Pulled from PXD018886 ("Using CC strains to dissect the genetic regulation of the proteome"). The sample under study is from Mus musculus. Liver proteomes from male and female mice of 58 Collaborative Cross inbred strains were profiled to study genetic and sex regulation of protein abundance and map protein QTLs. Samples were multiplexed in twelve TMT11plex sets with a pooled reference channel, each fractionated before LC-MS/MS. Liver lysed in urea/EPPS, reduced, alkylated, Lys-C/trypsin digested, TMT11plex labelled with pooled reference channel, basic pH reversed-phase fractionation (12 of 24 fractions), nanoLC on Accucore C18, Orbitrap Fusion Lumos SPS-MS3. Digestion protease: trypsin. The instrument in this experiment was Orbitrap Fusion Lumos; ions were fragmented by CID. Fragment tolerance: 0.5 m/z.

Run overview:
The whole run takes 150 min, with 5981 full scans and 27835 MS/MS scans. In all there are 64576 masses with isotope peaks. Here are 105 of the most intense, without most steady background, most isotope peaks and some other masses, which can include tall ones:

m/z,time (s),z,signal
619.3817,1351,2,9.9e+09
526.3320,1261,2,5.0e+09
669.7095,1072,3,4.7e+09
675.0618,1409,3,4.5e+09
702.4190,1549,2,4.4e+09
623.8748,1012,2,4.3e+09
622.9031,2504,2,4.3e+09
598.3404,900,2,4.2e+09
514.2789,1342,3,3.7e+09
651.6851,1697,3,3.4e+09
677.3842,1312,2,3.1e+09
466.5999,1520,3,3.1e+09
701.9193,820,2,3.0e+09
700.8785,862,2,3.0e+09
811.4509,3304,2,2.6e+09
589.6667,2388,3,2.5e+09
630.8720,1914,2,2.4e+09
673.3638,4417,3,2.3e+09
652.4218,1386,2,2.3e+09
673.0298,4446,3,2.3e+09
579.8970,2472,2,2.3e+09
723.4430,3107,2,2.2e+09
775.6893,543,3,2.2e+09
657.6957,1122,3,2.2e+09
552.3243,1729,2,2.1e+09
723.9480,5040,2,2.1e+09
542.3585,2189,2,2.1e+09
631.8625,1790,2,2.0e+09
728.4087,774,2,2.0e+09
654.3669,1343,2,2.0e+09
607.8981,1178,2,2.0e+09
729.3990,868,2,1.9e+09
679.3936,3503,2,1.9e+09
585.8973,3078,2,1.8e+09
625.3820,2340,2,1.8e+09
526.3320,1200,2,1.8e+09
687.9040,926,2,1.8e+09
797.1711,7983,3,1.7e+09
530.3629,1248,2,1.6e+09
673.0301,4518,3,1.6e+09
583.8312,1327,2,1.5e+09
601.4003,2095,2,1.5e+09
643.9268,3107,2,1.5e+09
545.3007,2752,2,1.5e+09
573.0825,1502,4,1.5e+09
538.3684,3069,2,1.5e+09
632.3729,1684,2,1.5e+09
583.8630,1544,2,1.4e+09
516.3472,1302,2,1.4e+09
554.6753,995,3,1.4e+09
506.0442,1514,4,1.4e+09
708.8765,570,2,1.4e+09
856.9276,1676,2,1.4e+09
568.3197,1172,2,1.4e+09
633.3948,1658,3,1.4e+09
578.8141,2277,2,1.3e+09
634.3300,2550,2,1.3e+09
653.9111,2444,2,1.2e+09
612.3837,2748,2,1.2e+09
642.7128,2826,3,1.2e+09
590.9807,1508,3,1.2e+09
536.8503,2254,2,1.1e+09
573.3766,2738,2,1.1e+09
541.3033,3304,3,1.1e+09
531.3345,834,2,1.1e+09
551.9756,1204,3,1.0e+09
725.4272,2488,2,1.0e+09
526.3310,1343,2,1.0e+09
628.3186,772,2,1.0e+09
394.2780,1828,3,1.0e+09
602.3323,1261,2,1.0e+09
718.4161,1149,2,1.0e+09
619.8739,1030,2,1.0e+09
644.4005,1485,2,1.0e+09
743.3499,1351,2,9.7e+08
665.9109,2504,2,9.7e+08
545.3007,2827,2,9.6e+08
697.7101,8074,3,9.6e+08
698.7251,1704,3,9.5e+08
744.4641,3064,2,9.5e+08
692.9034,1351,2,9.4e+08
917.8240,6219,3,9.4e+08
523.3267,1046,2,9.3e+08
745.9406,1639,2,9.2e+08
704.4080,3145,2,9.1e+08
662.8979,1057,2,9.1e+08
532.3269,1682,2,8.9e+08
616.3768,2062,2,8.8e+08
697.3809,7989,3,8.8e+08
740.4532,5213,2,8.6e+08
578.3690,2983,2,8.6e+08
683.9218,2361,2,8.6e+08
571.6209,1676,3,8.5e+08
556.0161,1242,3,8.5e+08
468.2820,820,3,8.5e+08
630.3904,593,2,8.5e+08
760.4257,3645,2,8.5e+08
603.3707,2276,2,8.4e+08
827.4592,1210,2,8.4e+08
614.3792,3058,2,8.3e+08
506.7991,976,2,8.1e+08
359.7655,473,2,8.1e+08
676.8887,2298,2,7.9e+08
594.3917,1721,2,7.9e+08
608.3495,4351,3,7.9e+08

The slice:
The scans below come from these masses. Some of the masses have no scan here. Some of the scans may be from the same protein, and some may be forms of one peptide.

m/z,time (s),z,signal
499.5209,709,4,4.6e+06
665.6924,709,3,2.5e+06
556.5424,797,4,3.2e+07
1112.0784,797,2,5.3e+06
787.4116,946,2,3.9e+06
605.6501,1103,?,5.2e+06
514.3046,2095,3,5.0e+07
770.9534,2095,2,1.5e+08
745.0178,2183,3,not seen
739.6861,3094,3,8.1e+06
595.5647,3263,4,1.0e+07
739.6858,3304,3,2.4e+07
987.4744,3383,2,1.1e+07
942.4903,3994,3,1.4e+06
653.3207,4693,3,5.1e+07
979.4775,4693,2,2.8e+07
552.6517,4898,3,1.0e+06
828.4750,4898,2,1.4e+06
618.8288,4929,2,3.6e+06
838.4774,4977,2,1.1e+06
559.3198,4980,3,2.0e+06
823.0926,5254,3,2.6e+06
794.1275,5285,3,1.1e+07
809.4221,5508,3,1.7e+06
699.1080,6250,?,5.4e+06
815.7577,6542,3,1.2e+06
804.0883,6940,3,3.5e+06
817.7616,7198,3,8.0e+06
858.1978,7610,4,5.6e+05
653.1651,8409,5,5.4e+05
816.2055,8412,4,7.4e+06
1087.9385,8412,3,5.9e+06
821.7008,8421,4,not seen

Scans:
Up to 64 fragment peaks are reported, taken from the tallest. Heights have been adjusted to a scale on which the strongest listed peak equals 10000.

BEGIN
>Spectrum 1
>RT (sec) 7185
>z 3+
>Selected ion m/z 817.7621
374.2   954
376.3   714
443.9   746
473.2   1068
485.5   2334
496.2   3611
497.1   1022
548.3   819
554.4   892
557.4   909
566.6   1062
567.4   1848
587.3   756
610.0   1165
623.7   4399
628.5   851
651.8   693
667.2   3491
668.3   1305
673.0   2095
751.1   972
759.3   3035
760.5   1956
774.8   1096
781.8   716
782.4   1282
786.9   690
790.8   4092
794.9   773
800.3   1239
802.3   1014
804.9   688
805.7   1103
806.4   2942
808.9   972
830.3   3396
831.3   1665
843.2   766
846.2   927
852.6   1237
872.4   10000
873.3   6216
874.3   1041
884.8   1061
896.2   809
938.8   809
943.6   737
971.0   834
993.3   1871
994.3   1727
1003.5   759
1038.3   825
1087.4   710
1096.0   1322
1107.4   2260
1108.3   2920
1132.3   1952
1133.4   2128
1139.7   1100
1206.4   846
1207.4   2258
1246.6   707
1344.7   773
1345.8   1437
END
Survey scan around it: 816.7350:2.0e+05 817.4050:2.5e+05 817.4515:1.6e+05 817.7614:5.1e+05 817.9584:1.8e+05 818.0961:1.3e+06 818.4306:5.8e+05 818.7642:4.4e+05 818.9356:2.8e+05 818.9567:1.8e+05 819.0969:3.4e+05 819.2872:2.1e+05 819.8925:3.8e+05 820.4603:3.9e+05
Possible peptides: {"[TMT6plex]-VLDAMLPYLVNYYGNPHSR": 0.99}
From: Cysteine desulfurase (Nfs1, Q9Z1J3)
Peak labels: 496.2 y4, 667.2 y6, 830.3 y7, 993.3 y8, 1107.4 y9, 554.4 y9^2, 1206.4 y10, 790.8 y13^2, 759.3 b5, 872.4 b6, 623.7 b9^2, 1344.7 b10, 673.0 b10^2, 1096.0 b17^2, 497.1 y4 iso1, 668.3 y6 iso1, 831.3 y7 iso1, 873.3 b6 iso1

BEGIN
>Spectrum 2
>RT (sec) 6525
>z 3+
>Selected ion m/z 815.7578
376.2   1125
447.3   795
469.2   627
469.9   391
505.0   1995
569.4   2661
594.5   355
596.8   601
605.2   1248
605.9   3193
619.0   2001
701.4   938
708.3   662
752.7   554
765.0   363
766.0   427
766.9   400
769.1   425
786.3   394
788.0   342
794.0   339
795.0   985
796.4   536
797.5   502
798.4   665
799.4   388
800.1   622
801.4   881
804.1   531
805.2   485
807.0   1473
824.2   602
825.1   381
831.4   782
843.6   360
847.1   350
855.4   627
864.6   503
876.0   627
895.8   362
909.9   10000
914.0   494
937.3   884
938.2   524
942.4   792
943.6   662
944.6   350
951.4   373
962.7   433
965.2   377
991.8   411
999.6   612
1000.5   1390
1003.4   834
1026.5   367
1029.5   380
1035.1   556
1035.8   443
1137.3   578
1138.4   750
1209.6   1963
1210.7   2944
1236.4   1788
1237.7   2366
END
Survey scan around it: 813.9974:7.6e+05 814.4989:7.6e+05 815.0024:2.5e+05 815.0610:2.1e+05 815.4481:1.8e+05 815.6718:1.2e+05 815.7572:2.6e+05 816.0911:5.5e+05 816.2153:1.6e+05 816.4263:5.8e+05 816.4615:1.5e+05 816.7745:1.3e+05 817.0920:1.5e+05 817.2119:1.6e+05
Possible peptides: {"[TMT6plex]-SMM[Oxidation]N[Deamidated]GGLAEVPGLSFNFAK[TMT6plex]": 0.50, "[TMT6plex]-SM[Oxidation]MN[Deamidated]GGLAEVPGLSFNFAK[TMT6plex]": 0.40}
From: Peroxisomal multifunctional enzyme type 2 (Hsd17b4, P51660)
Peak labels (top candidate): 376.2 y1, 447.3 y2, 708.3 y4, 855.4 y5, 942.4 y6, 1209.6 y9, 605.2 y9^2, 999.6 y17^2, 824.2 b6, 937.3 b7, 569.4 b9^2, 1236.4 b10, 619.0 b10^2, 825.1 b6 iso1, 938.2 b7 iso1

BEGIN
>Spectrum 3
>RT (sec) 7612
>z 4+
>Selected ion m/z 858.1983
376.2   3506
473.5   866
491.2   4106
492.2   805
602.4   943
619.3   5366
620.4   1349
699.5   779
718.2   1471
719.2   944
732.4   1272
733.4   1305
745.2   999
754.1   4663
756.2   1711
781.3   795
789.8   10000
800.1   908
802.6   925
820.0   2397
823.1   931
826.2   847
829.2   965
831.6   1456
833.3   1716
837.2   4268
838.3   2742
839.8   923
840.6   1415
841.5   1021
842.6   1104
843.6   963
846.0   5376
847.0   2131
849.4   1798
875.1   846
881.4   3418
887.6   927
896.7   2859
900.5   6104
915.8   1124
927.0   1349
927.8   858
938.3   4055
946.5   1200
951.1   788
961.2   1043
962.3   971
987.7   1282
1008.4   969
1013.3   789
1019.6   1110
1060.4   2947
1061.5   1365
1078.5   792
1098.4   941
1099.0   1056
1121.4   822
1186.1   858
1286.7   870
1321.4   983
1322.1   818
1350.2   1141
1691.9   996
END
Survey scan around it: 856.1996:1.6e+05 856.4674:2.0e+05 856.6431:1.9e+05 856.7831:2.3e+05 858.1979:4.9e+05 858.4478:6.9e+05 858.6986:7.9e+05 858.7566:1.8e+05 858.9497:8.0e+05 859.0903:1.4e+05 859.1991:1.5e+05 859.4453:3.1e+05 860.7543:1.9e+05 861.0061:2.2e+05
Possible peptides: {"[TMT6plex]-LLTM[Oxidation]EINPDYAAITQQM[Oxidation]LDFAGLQDK[TMT6plex]": 0.90}
From: Catechol O-methyltransferase (Comt, O88587)
Peak labels: 376.2 y1, 491.2 y2, 619.3 y3, 732.4 y4, 820.0 y12^2, 927.0 y14^2, 833.3 b5, 946.5 b6, 1060.4 b7, 754.1 b11^2, 846.0 b13^2, 896.7 b14^2, 1098.4 b17^2, 1321.4 b21^2, 837.2 b13-H2O^2, 887.6 b14-H2O^2, 492.2 y2 iso1, 620.4 y3 iso1, 1061.5 b7 iso1

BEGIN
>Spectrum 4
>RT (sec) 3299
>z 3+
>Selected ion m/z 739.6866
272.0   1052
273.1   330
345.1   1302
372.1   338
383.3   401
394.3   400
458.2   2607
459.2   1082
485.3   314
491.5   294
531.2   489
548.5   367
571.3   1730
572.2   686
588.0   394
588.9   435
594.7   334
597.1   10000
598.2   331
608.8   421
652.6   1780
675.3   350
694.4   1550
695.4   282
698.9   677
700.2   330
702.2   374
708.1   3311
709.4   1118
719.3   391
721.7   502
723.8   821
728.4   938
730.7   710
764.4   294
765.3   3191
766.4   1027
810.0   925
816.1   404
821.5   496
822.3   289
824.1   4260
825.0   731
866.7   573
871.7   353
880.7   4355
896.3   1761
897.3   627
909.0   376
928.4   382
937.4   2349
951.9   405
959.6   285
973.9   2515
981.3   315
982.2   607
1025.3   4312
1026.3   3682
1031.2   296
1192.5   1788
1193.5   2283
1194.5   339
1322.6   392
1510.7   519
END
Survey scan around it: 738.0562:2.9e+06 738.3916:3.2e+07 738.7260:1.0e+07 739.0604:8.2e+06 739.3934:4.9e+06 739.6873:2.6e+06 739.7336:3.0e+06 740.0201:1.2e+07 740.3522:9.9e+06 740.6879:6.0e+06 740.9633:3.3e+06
Possible peptides: {"[TMT6plex]-N[Deamidated]GEYAMEPNC[Carbamidomethyl]LHIWPR": 0.95}
From: Kynurenine 3-monooxygenase (Kmo, Q91WN4)
Peak labels: 272.0 y2, 458.2 y3, 571.3 y4, 708.1 y5, 821.5 y6, 981.3 y7, 548.5 y8^2, 1192.5 y9, 597.1 y9^2, 937.4 y15^2, 345.1 b1, 531.2 b3, 694.4 b4, 765.3 b5, 896.3 b6, 1025.3 b7, 698.9 b10^2, 824.1 b12^2, 880.7 b13^2, 973.9 b14^2, 652.6 y10-H2O^2 or y10-NH3^2, 459.2 y3 iso1, 572.2 y4 iso1, 695.4 b4 iso1, 766.4 b5 iso1, 822.3 y6 iso1, 897.3 b6 iso1

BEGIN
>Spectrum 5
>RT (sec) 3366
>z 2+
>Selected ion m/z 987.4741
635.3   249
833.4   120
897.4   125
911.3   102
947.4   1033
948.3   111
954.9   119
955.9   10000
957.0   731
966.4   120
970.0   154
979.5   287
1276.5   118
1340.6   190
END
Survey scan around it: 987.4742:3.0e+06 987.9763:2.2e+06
Possible peptides: {"[TMT6plex]-FNNNLSM[Oxidation]C[Carbamidomethyl]LPEFSR": 0.60}
From: Kynurenine 3-monooxygenase (Kmo, Q91WN4), if the peptide is right
Peak labels: 635.3 y5

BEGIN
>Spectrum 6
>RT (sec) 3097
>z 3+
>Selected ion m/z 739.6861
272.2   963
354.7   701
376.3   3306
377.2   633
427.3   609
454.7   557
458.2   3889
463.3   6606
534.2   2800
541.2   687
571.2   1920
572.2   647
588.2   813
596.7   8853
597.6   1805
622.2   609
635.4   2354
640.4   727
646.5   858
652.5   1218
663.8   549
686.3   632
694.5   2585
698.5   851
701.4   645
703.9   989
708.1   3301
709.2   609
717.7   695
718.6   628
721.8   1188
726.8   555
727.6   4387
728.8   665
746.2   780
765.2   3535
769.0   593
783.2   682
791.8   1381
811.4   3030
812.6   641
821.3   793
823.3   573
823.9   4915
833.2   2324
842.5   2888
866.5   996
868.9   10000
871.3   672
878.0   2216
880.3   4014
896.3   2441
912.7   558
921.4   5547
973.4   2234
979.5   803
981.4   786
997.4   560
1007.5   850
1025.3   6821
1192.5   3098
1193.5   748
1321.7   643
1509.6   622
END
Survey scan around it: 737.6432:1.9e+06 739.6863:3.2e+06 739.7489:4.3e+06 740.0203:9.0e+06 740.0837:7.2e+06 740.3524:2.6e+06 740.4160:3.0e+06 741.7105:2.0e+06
Same precursor as scan 4, but 3 min earlier. Recurring here: that scan's y2, y3, y4, y5, y6, y7, y9 and y9^2.
Possible peptides: {"[TMT6plex]-N[Deamidated]GEYAMEPNC[Carbamidomethyl]LHIWPR": 0.90}
From: Kynurenine 3-monooxygenase (Kmo, Q91WN4)
Peak labels: 272.2 y2, 458.2 y3, 571.2 y4, 708.1 y5, 354.7 y5^2, 821.3 y6, 981.4 y7, 1192.5 y9, 596.7 y9^2, 1321.7 y10, 726.8 y11^2, 765.2 b5, 896.3 b6, 1025.3 b7, 698.5 b10^2, 1509.6 b11, 823.9 b12^2, 880.3 b13^2, 973.4 b14^2, 717.7 y11-H2O^2, 746.2 b11-H2O^2, 871.3 b13-H2O^2, 997.4 a7, 572.2 y4 iso1, 709.2 y5 iso1, 1193.5 y9 iso1

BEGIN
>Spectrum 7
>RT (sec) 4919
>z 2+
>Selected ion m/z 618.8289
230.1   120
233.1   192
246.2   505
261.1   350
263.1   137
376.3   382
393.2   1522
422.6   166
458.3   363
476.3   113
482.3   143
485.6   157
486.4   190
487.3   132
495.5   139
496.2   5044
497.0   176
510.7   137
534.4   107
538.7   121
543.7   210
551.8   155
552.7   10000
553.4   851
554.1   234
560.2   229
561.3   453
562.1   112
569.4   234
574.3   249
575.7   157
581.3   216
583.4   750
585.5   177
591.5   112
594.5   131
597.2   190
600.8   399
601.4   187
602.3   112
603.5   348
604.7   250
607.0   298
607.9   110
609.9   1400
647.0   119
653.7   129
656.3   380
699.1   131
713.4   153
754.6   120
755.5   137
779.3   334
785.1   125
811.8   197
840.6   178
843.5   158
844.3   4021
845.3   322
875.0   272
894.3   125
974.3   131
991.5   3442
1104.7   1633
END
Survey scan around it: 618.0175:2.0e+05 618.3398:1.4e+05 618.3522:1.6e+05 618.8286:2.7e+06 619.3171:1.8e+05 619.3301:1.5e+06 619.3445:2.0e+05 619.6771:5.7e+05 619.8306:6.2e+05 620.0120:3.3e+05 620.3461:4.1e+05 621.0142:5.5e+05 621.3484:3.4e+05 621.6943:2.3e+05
Possible peptides: {"[TMT6plex]-LDPTGMFLN": 0.99}
From: L-gulonolactone oxidase (Gulo, P58710)
Peak labels: 246.2 y2, 393.2 y3, 581.3 y5, 779.3 y7, 458.3 b2, 656.3 b4, 844.3 b6, 991.5 b7, 1104.7 b8, 376.3 y3-NH3, 609.9 p-H2O^2, 845.3 b6 iso1

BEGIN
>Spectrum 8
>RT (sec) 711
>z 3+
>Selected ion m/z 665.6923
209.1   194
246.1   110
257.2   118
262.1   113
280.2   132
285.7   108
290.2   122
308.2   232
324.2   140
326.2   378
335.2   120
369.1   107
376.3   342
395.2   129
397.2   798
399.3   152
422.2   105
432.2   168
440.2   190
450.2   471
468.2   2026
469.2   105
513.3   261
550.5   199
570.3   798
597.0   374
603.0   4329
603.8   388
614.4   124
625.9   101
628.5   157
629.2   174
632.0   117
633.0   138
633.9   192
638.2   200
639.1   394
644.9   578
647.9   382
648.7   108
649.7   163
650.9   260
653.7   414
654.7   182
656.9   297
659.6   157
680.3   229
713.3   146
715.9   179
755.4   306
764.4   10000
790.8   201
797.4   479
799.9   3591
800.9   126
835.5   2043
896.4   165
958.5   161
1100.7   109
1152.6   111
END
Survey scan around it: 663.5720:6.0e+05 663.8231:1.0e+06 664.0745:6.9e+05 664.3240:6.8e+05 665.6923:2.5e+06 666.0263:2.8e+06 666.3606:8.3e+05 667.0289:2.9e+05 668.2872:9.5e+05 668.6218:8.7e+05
Possible peptides: {"TSHAAPAATSGFVGAVGHK[TMT6plex]": 0.99}
From: Peroxisomal multifunctional enzyme type 2 (Hsd17b4, P51660)
Peak labels: 376.3 y1, 513.3 y2, 570.3 y3, 797.4 y6, 644.9 y11^2, 680.3 y12^2, 764.4 y14^2, 799.9 y15^2, 835.5 y16^2, 603.0 y17^3, 326.2 b3, 397.2 b4, 468.2 b5, 755.4 y14-H2O^2, 790.8 y15-H2O^2, 308.2 b3-H2O, 450.2 b5-H2O, 469.2 b5 iso1

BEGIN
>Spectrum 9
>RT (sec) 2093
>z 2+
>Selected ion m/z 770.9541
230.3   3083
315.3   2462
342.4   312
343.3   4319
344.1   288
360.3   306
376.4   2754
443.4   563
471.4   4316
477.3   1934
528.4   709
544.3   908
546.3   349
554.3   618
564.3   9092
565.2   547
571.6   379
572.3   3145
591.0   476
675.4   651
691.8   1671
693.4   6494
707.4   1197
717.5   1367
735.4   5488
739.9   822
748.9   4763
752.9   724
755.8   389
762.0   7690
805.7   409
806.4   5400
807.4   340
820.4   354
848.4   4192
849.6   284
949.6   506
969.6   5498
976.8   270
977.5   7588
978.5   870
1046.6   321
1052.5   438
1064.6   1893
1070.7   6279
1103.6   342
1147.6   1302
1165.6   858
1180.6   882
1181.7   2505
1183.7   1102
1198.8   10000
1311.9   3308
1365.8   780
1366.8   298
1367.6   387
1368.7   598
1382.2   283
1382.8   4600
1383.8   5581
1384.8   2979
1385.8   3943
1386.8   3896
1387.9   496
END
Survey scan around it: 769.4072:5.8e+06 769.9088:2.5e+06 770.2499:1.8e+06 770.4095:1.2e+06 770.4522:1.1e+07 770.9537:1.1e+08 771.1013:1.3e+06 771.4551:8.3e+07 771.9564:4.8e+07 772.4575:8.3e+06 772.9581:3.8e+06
Possible peptides: {"[TMT6plex]-IQTYLESTK[TMT6plex]": 0.99}
From: UMP-CMP kinase (Cmpk1, Q9DBP5)
Peak labels: 376.4 y1, 477.3 y2, 564.3 y3, 693.4 y4, 806.4 y5, 969.6 y6, 1070.7 y7, 1198.8 y8, 343.3 b1, 471.4 b2, 572.3 b3, 735.4 b4, 848.4 b5, 977.5 b6, 1064.6 b7, 1165.6 b8, 546.3 y3-H2O, 675.4 y4-H2O, 1052.5 y7-H2O, 1180.6 y8-H2O, 1181.7 y8-NH3, 591.0 y8-H2O^2, 554.3 b3-H2O, 717.5 b4-H2O, 1046.6 b7-H2O, 1147.6 b8-H2O, 315.3 a1, 443.4 a2, 544.3 a3, 707.4 a4, 949.6 a6, 762.0 p-H2O^2, 565.2 y3 iso1, 807.4 y5 iso1, 849.6 b5 iso1, 978.5 b6 iso1

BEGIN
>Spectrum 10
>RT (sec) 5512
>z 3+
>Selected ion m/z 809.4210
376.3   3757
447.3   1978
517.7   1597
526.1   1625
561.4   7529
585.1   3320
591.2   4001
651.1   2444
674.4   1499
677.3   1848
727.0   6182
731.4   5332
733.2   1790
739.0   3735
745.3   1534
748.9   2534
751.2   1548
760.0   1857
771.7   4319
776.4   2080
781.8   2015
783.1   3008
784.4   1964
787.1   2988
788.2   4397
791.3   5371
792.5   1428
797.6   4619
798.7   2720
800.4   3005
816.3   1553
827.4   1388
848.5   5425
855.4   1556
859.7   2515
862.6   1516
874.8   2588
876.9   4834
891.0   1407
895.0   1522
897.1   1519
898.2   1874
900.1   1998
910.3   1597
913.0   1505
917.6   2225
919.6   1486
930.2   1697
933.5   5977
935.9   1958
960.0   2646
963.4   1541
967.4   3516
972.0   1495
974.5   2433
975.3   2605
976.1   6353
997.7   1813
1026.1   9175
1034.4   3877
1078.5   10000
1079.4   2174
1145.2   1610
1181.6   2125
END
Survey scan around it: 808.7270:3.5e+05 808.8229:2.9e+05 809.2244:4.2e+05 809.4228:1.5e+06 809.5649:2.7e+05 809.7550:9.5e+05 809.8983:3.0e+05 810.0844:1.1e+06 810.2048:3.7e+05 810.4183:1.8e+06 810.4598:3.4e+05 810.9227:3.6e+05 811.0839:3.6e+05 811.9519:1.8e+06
Possible peptides: {"[TMT6plex]-DPM[Oxidation]NLFAFGDVDGAGINAK[TMT6plex]": 0.99}
From: NHL repeat-containing protein 2 (Nhlrc2, Q8BZW8)
Peak labels: 376.3 y1, 447.3 y2, 561.4 y3, 674.4 y4, 731.4 y5, 859.7 y7, 974.5 y8, 862.6 y15^2, 919.6 y16^2, 816.3 b5, 963.4 b6, 1034.4 b7, 1181.6 b8, 677.3 b10^2, 727.0 b11^2, 848.5 b14^2, 876.9 b15^2, 933.5 b16^2, 1026.1 b18^2, 784.4 b12^2 or y6-H2O

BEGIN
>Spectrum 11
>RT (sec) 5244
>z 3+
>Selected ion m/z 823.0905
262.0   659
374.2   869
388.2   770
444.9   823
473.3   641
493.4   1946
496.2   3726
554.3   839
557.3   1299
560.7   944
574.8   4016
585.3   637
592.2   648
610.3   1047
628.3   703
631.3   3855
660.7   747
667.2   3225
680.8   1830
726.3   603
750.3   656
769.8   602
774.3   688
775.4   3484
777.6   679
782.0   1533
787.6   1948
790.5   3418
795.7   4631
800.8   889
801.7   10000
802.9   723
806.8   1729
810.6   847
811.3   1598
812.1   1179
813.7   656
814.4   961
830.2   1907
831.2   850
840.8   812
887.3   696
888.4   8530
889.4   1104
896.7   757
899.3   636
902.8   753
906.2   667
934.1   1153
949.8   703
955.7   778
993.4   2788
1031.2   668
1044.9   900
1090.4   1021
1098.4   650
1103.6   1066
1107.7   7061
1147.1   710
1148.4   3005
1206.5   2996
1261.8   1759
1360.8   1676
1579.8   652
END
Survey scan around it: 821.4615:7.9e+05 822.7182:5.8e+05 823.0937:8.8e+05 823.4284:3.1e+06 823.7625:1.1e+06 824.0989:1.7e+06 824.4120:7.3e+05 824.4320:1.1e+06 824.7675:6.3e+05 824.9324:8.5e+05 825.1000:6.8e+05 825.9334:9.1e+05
Against scan 1, the neutral mass is about 15.99 Da heavier. The peaks in common include that scan's y4, y6, y7, y8, y9^2, y10 and y13^2. Moved by the same mass, divided by the ion's charge: scan 1's b5 to 775.4, b6 to 888.4, b9^2 to 631.3, b10 to 1360.8, b10^2 to 680.8.
Possible peptides: {"[TMT6plex]-VLDAM[Oxidation]LPYLVNYYGNPHSR": 0.99}
From: Cysteine desulfurase (Nfs1, Q9Z1J3)
Peak labels: 262.0 y2, 496.2 y4, 667.2 y6, 830.2 y7, 993.4 y8, 554.3 y9^2, 1206.5 y10, 1579.8 y13, 790.5 y13^2, 557.3 b3, 628.3 b4, 775.4 b5, 388.2 b5^2, 888.4 b6, 444.9 b6^2, 493.4 b7^2, 1148.4 b8, 574.8 b8^2, 631.3 b9^2, 1360.8 b10, 680.8 b10^2, 1103.6 b17^2, 1147.1 b18^2, 592.2 y5-H2O, 1090.4 y9-NH3, 810.6 b12-H2O^2, 610.3 y5 or b4-H2O, 831.2 y7 iso1, 889.4 b6 iso1

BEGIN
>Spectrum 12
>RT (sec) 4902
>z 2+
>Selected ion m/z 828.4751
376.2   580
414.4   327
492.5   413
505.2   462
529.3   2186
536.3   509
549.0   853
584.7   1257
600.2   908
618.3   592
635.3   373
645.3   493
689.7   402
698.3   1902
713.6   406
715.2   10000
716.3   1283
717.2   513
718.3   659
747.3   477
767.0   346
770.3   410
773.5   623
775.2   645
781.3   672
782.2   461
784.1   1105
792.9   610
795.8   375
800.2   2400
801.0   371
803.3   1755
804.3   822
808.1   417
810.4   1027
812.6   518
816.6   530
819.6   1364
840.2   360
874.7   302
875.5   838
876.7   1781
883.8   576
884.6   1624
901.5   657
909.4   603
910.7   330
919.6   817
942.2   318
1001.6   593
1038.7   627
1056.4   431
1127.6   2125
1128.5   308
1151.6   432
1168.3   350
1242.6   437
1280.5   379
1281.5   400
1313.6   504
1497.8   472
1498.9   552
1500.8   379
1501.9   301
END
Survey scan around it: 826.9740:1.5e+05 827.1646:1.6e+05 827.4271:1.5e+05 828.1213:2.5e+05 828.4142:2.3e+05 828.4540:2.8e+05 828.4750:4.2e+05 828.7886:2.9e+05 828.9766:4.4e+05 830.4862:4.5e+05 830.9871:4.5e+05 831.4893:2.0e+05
Possible peptides: {"[TMT6plex]-LADAFQYIEK[TMT6plex]": 0.99}
From: Phospholipid-transporting ATPase IF (Atp11b, Q6DFW5)
Peak labels: 376.2 y1, 505.2 y2, 618.3 y3, 781.3 y4, 909.4 y5, 1127.6 y7, 1242.6 y8, 1313.6 y9, 414.4 b2, 529.3 b3, 600.2 b4, 747.3 b5, 875.5 b6, 1151.6 b8, 1280.5 b9, 819.6 p-H2O^2, 1128.5 y7 iso1

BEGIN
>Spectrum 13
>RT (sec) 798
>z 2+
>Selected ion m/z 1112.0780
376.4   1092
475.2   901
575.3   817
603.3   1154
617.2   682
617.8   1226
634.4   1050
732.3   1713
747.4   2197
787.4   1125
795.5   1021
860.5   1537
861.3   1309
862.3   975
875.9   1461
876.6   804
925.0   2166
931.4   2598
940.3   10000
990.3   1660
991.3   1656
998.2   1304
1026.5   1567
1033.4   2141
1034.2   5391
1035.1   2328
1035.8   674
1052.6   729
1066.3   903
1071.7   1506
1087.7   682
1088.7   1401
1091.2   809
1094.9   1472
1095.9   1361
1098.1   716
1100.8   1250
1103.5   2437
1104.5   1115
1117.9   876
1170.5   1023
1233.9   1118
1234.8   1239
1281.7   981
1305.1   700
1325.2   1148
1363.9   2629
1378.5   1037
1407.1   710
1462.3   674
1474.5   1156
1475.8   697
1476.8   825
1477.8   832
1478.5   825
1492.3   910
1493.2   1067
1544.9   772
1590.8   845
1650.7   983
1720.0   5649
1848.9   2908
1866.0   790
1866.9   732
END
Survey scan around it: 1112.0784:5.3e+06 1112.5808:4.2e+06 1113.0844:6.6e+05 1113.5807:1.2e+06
Possible peptides: {"[TMT6plex]-DEEEEEEK[TMT6plex]LEEK[TMT6plex]": 0.99}
From: Calnexin (Canx, P35564)
Peak labels: 376.4 y1, 634.4 y3, 747.4 y4, 1233.9 y6, 940.3 y11^2, 603.3 b3, 732.3 b4, 990.3 b6, 1476.8 b8, 795.5 b9^2, 1087.7 y5-NH3, 575.3 a3, 1477.8 b8 iso1

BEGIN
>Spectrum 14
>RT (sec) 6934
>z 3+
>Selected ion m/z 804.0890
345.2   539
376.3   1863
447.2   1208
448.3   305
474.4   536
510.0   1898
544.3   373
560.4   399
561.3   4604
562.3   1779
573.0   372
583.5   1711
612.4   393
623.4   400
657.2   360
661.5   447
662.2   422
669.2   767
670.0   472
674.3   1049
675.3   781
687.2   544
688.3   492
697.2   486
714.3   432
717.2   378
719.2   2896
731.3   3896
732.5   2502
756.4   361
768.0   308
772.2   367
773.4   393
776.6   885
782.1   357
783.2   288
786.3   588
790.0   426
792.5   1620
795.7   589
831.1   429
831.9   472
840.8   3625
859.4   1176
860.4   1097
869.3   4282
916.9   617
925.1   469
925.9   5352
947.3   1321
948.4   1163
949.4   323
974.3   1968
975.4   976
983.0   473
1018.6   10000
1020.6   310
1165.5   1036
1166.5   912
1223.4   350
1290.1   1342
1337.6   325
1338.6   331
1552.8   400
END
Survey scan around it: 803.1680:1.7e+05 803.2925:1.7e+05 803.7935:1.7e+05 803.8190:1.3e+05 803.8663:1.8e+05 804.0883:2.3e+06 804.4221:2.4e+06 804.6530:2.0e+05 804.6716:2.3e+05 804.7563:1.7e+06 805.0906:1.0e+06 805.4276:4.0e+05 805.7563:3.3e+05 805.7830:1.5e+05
Relative to scan 10, this peptide measures about 16.00 Da lighter. The peaks in common include that scan's y1, y2, y3, y4, y5, y7 and y8. Moved by the same mass, divided by the ion's charge: scan 10's b6 to 947.3, b8 to 1165.5, b11^2 to 719.2, b14^2 to 840.8, b15^2 to 869.3.
Possible peptides: {"[TMT6plex]-DPMNLFAFGDVDGAGINAK[TMT6plex]": 0.99}
From: NHL repeat-containing protein 2 (Nhlrc2, Q8BZW8)
Peak labels: 376.3 y1, 447.2 y2, 561.3 y3, 674.3 y4, 731.3 y5, 859.4 y7, 974.3 y8, 623.4 y11^2, 345.2 b1, 573.0 b3, 687.2 b4, 947.3 b6, 510.0 b7^2, 1165.5 b8, 583.5 b8^2, 1337.6 b10, 719.2 b11^2, 776.6 b12^2, 840.8 b14^2, 869.3 b15^2, 925.9 b16^2, 544.3 y3-NH3, 714.3 y5-NH3, 448.3 y2 iso1, 562.3 y3 iso1, 975.4 y8 iso1, 1166.5 b8 iso1, 1338.6 b10 iso1

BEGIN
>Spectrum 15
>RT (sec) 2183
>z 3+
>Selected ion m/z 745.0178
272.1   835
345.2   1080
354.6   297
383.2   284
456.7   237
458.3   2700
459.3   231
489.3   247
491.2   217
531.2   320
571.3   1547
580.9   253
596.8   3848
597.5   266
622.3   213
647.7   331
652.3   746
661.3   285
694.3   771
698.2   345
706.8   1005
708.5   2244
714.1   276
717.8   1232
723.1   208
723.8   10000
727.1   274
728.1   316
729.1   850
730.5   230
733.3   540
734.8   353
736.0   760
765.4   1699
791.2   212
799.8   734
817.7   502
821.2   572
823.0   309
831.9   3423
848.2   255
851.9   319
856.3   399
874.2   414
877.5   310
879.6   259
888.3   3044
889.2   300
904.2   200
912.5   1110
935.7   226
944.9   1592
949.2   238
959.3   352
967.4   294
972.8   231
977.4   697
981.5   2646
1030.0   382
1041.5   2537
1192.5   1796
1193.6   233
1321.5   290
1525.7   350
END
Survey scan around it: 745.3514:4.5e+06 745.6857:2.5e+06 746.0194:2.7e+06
Compared with scan 4, this peptide measures about 15.99 Da heavier. Recurring here: scan 4's b5, y2, y3, y4, y5, y7, y9 and y9^2. Shifted by that mass, divided by the ion's charge: scan 4's b6 to 912.5, b7 to 1041.5, b10^2 to 706.8, b12^2 to 831.9, b13^2 to 888.3.
Possible peptides: {"[TMT6plex]-N[Deamidated]GEYAM[Oxidation]EPNC[Carbamidomethyl]LHIWPR": 0.99}
From: Kynurenine 3-monooxygenase (Kmo, Q91WN4)
Peak labels: 272.1 y2, 458.3 y3, 571.3 y4, 708.5 y5, 981.5 y7, 491.2 y7^2, 1192.5 y9, 596.8 y9^2, 1321.5 y10, 661.3 y10^2, 734.8 y11^2, 851.9 y13^2, 944.9 y15^2, 345.2 b1, 531.2 b3, 694.3 b4, 765.4 b5, 912.5 b6, 1041.5 b7, 706.8 b10^2, 1525.7 b11, 831.9 b12^2, 888.3 b13^2, 1030.0 b15^2, 459.3 y3 iso1, 1193.6 y9 iso1

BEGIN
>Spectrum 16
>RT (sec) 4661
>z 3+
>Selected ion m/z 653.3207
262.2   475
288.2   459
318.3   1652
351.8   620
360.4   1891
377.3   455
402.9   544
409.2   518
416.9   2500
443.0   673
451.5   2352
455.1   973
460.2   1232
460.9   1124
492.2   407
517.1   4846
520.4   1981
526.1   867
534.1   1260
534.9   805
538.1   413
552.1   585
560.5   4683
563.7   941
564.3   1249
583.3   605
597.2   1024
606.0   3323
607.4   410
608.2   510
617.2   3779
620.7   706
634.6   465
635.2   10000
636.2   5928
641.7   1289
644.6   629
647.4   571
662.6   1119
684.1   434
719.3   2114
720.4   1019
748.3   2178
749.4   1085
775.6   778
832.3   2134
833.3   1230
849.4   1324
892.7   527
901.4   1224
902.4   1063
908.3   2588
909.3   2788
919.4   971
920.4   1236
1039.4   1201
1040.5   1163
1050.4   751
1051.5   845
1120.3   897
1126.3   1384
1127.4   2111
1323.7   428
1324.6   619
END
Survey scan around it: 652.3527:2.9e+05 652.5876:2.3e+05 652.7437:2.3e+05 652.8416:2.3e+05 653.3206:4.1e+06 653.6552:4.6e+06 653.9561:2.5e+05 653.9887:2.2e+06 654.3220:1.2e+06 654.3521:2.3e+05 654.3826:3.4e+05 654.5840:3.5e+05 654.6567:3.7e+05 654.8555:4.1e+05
Possible peptides: {"[TMT6plex]-FNNNLSMC[Carbamidomethyl]LPEFSR": 0.99}
From: Kynurenine 3-monooxygenase (Kmo, Q91WN4)
Peak labels: 262.2 y2, 409.2 y3, 538.1 y4, 635.2 y5, 318.3 y5^2, 748.3 y6, 908.3 y7, 455.1 y7^2, 1039.4 y8, 520.4 y8^2, 1126.3 y9, 563.7 y9^2, 620.7 y10^2, 377.3 b1, 719.3 b4, 832.3 b5, 416.9 b5^2, 919.4 b6, 460.2 b6^2, 1050.4 b7, 526.1 b7^2, 606.0 b8^2, 1323.7 b9, 662.6 b9^2, 849.4 b12^2, 617.2 y5-H2O, 901.4 b6-H2O, 647.4 p-H2O^3, 720.4 b4 iso1, 749.4 y6 iso1, 833.3 b5 iso1

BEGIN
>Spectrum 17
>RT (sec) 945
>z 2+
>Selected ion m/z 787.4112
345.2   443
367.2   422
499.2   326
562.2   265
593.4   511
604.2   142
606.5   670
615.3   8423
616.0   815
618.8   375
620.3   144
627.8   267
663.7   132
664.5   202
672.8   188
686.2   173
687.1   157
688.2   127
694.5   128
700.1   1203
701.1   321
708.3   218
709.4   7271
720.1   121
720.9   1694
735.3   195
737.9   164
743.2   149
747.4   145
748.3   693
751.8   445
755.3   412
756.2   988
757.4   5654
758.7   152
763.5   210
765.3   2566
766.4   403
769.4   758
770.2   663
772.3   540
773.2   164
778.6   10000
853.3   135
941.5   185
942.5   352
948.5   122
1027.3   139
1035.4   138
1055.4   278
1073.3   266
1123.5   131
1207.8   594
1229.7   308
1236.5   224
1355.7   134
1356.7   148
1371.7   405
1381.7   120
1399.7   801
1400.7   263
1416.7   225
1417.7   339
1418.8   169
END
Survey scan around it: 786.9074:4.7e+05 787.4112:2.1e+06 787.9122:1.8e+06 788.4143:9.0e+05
Possible peptides: {"[TMT6plex]-DATSLNQAALYR + a sodium ion in place of a proton (+21.982 Da) (site open)": 0.75}
From: Peroxisomal multifunctional enzyme type 2 (Hsd17b4, P51660), if the peptide is right
Peak labels: 593.4 y5, 1207.8 y11, 367.2 b1, 1236.5 b10, 1399.7 b11, 1371.7 a11, 778.6 p-H2O^2, 1400.7 b11 iso1

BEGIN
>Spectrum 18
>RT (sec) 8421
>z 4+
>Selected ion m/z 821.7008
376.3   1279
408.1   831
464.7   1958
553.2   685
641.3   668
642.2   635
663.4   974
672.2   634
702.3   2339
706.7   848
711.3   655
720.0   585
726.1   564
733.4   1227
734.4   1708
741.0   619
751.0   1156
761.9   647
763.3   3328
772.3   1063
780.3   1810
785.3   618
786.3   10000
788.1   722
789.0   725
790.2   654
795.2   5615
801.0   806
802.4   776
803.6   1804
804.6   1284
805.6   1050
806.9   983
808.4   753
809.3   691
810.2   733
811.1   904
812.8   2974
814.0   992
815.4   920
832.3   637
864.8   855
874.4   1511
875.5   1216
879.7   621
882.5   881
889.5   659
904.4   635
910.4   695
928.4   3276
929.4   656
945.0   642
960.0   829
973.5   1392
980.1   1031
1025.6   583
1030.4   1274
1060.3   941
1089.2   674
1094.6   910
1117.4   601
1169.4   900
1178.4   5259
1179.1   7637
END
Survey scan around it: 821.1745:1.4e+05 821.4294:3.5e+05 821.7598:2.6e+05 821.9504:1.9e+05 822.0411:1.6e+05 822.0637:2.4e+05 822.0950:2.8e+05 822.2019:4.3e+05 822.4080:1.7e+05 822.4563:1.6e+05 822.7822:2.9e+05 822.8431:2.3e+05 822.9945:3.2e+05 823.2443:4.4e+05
Possible peptides: {"[TMT6plex]-GASLSGLLPAQTSLEYALLDAVTQQEK[TMT6plex], carrying a sodium ion in place of a proton (+21.982 Da) at an undetermined site": 0.90}
From: NHL repeat-containing protein 2 (Nhlrc2, Q8BZW8)
Peak labels: 376.3 y1, 1169.4 y8, 980.1 y15^2, 1030.4 y16^2, 1094.6 y17^2, 1179.1 y19^2, 702.3 b6, 815.4 b7, 928.4 b8, 1025.6 b9, 706.7 b13^2, 763.3 b14^2, 945.0 b17^2, 929.4 b8 iso1

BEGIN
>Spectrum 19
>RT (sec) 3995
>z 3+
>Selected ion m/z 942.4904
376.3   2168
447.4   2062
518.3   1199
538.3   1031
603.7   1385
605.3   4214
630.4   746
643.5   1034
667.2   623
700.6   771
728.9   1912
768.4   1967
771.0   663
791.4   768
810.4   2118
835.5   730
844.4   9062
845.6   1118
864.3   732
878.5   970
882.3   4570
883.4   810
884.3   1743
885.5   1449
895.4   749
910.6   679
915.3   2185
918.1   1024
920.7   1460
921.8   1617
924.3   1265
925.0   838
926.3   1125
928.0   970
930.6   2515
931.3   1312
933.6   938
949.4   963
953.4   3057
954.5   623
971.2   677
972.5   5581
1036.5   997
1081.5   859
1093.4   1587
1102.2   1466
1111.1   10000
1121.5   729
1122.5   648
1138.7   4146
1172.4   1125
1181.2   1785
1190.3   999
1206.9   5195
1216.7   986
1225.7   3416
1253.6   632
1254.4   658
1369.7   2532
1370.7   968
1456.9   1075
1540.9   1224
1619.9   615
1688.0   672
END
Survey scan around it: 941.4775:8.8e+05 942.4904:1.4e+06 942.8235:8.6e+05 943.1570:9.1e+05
Possible peptides: {"[TMT6plex]-ILM[Oxidation]TSSASGIYGNFGQANYSAAK[TMT6plex]": 0.99}
From: Peroxisomal multifunctional enzyme type 2 (Hsd17b4, P51660)
Peak labels: 376.3 y1, 447.4 y2, 518.3 y3, 605.3 y4, 768.4 y5, 882.3 y6, 953.4 y7, 1081.5 y8, 1138.7 y9, 643.5 y10^2, 700.6 y11^2, 1456.9 y12, 728.9 y12^2, 1619.9 y13, 810.4 y13^2, 895.4 y15^2, 791.4 b5, 878.5 b6, 949.4 b7, 1036.5 b8, 1093.4 b9, 1206.9 b10, 1369.7 b11, 1540.9 b13, 771.0 b13^2, 1688.0 b14, 844.4 b14^2, 972.5 b17^2, 1111.1 b19^2, 1190.3 b21^2, 1225.7 b22^2, 1121.5 y9-NH3, 835.5 b14-H2O^2, 928.0 b16-H2O^2, 1102.2 b19-H2O^2, 1181.2 b21-H2O^2, 1216.7 b22-H2O^2, 883.4 y6 iso1, 954.5 y7 iso1, 1122.5 y9-NH3 iso1, 1370.7 b11 iso1

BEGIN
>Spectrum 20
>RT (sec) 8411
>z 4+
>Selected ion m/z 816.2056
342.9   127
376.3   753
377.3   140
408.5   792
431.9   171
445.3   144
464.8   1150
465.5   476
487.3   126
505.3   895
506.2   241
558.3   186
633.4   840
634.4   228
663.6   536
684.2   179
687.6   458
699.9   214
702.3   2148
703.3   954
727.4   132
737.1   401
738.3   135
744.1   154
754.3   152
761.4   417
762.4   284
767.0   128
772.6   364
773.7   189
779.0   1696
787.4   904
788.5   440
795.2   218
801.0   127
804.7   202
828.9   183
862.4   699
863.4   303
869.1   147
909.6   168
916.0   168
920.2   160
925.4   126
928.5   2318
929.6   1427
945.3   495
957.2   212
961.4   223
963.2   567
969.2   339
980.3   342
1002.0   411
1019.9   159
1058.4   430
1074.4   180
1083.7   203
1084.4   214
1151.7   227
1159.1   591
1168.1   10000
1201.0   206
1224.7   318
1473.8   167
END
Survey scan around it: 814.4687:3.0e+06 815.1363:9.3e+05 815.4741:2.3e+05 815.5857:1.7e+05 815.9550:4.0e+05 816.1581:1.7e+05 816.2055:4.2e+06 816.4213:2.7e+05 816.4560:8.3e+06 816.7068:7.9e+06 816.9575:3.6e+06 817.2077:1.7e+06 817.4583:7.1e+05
Compared with scan 18, the neutral mass is about 21.98 Da lighter. Recurring here: that scan's b6, b8 and y1. Shifted by that mass, divided by the ion's charge: scan 18's y15^2 to 969.2, y17^2 to 1083.7.
Possible peptides: {"[TMT6plex]-GASLSGLLPAQTSLEYALLDAVTQQEK[TMT6plex]": 0.99}
From: NHL repeat-containing protein 2 (Nhlrc2, Q8BZW8)
Peak labels: 376.3 y1, 505.3 y2, 633.4 y3, 761.4 y4, 862.4 y5, 961.4 y6, 969.2 y15^2, 1083.7 y17^2, 558.3 b4, 702.3 b6, 928.5 b8, 464.8 b8^2, 1224.7 b11, 787.4 a7, 377.3 y1 iso1, 506.2 y2 iso1, 634.4 y3 iso1, 703.3 b6 iso1, 863.4 y5 iso1, 929.6 b8 iso1

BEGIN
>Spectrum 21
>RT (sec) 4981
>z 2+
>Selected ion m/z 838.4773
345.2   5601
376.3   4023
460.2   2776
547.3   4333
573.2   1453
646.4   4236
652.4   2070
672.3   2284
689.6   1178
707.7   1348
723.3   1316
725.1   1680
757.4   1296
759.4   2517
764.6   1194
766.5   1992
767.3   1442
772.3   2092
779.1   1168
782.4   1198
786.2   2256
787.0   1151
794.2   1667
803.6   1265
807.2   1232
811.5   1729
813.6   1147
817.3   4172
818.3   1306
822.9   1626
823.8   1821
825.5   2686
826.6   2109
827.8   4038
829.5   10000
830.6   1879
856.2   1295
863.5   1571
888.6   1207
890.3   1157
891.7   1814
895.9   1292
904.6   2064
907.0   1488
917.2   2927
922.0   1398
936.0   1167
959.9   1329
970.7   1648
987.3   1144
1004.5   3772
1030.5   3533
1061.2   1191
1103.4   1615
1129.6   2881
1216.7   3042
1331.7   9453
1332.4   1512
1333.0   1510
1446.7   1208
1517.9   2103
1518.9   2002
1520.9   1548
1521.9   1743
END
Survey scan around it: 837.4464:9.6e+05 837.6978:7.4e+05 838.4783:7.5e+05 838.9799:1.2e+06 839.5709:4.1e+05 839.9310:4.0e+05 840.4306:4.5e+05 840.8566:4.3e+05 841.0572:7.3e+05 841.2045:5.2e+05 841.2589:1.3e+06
Possible peptides: {"[TMT6plex]-N[Deamidated]DIVNMLVGNK[TMT6plex]": 0.99}
From: Ras-related protein Rab-18 (Rab18, P35293)
Peak labels: 376.3 y1, 547.3 y3, 646.4 y4, 759.4 y5, 1004.5 y7, 1216.7 y9, 1331.7 y10, 345.2 b1, 460.2 b2, 573.2 b3, 672.3 b4, 1030.5 b7, 1129.6 b8, 829.5 p-H2O^2

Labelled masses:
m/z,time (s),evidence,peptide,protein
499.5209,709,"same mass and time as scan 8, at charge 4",TSHAAPAATSGFVGAVGHK[TMT6plex],Hsd17b4
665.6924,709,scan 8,TSHAAPAATSGFVGAVGHK[TMT6plex],Hsd17b4
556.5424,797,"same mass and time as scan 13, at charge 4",[TMT6plex]-DEEEEEEK[TMT6plex]LEEK[TMT6plex],Canx
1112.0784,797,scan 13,[TMT6plex]-DEEEEEEK[TMT6plex]LEEK[TMT6plex],Canx
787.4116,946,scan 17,[TMT6plex]-DATSLNQAALYR with a sodium ion in place of a proton (+21.982 Da); the site is not settled (uncertain),"Hsd17b4, if the peptide is right"
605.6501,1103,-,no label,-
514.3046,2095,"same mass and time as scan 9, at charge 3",[TMT6plex]-IQTYLESTK[TMT6plex],Cmpk1
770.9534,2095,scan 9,[TMT6plex]-IQTYLESTK[TMT6plex],Cmpk1
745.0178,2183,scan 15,[TMT6plex]-N[Deamidated]GEYAM[Oxidation]EPNC[Carbamidomethyl]LHIWPR,Kmo
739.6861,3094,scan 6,[TMT6plex]-N[Deamidated]GEYAMEPNC[Carbamidomethyl]LHIWPR,Kmo
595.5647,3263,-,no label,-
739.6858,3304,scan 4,[TMT6plex]-N[Deamidated]GEYAMEPNC[Carbamidomethyl]LHIWPR,Kmo
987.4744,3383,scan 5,[TMT6plex]-FNNNLSM[Oxidation]C[Carbamidomethyl]LPEFSR (uncertain),"Kmo, if the peptide is right"
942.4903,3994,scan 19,[TMT6plex]-ILM[Oxidation]TSSASGIYGNFGQANYSAAK[TMT6plex],Hsd17b4
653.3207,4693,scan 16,[TMT6plex]-FNNNLSMC[Carbamidomethyl]LPEFSR,Kmo
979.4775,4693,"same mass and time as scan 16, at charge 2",[TMT6plex]-FNNNLSMC[Carbamidomethyl]LPEFSR,Kmo
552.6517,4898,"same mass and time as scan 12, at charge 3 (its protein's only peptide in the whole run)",[TMT6plex]-LADAFQYIEK[TMT6plex],Atp11b (rests on one peptide)
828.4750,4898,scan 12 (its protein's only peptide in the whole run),[TMT6plex]-LADAFQYIEK[TMT6plex],Atp11b (rests on one peptide)
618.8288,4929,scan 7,[TMT6plex]-LDPTGMFLN,Gulo
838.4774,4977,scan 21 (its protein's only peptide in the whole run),[TMT6plex]-N[Deamidated]DIVNMLVGNK[TMT6plex],Rab18 (rests on one peptide)
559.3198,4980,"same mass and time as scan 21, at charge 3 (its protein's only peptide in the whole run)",[TMT6plex]-N[Deamidated]DIVNMLVGNK[TMT6plex],Rab18 (rests on one peptide)
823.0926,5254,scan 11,[TMT6plex]-VLDAM[Oxidation]LPYLVNYYGNPHSR,Nfs1
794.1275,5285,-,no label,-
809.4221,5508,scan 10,[TMT6plex]-DPM[Oxidation]NLFAFGDVDGAGINAK[TMT6plex],Nhlrc2
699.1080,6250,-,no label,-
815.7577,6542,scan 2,[TMT6plex]-SMM[Oxidation]N[Deamidated]GGLAEVPGLSFNFAK[TMT6plex] (site uncertain),Hsd17b4
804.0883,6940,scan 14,[TMT6plex]-DPMNLFAFGDVDGAGINAK[TMT6plex],Nhlrc2
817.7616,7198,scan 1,[TMT6plex]-VLDAMLPYLVNYYGNPHSR,Nfs1
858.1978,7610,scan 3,[TMT6plex]-LLTM[Oxidation]EINPDYAAITQQM[Oxidation]LDFAGLQDK[TMT6plex],Comt
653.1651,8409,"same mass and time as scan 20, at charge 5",[TMT6plex]-GASLSGLLPAQTSLEYALLDAVTQQEK[TMT6plex],Nhlrc2
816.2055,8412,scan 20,[TMT6plex]-GASLSGLLPAQTSLEYALLDAVTQQEK[TMT6plex],Nhlrc2
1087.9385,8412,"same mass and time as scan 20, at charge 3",[TMT6plex]-GASLSGLLPAQTSLEYALLDAVTQQEK[TMT6plex],Nhlrc2
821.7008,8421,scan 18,"[TMT6plex]-GASLSGLLPAQTSLEYALLDAVTQQEK[TMT6plex] and a sodium ion in place of a proton (+21.982 Da), position not fixed by the fragments",Nhlrc2

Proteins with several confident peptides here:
- Scans 2, 8 and 19: 3 peptides of Peroxisomal multifunctional enzyme type 2 (Hsd17b4, P51660). These scans cover residues 146-168, 312-330 and 384-402 of its 735 residues. Scan 17 may belong here too.
- Scans 4, 6, 15 and 16: 2 peptides of Kynurenine 3-monooxygenase (Kmo, Q91WN4). These scans cover residues 203-218 and 334-347 of its 479 residues. Scan 5 may belong here too.
- Scans 10, 14, 18 and 20: 2 peptides of NHL repeat-containing protein 2 (Nhlrc2, Q8BZW8). These scans cover residues 8-34 and 455-473 of its 725 residues.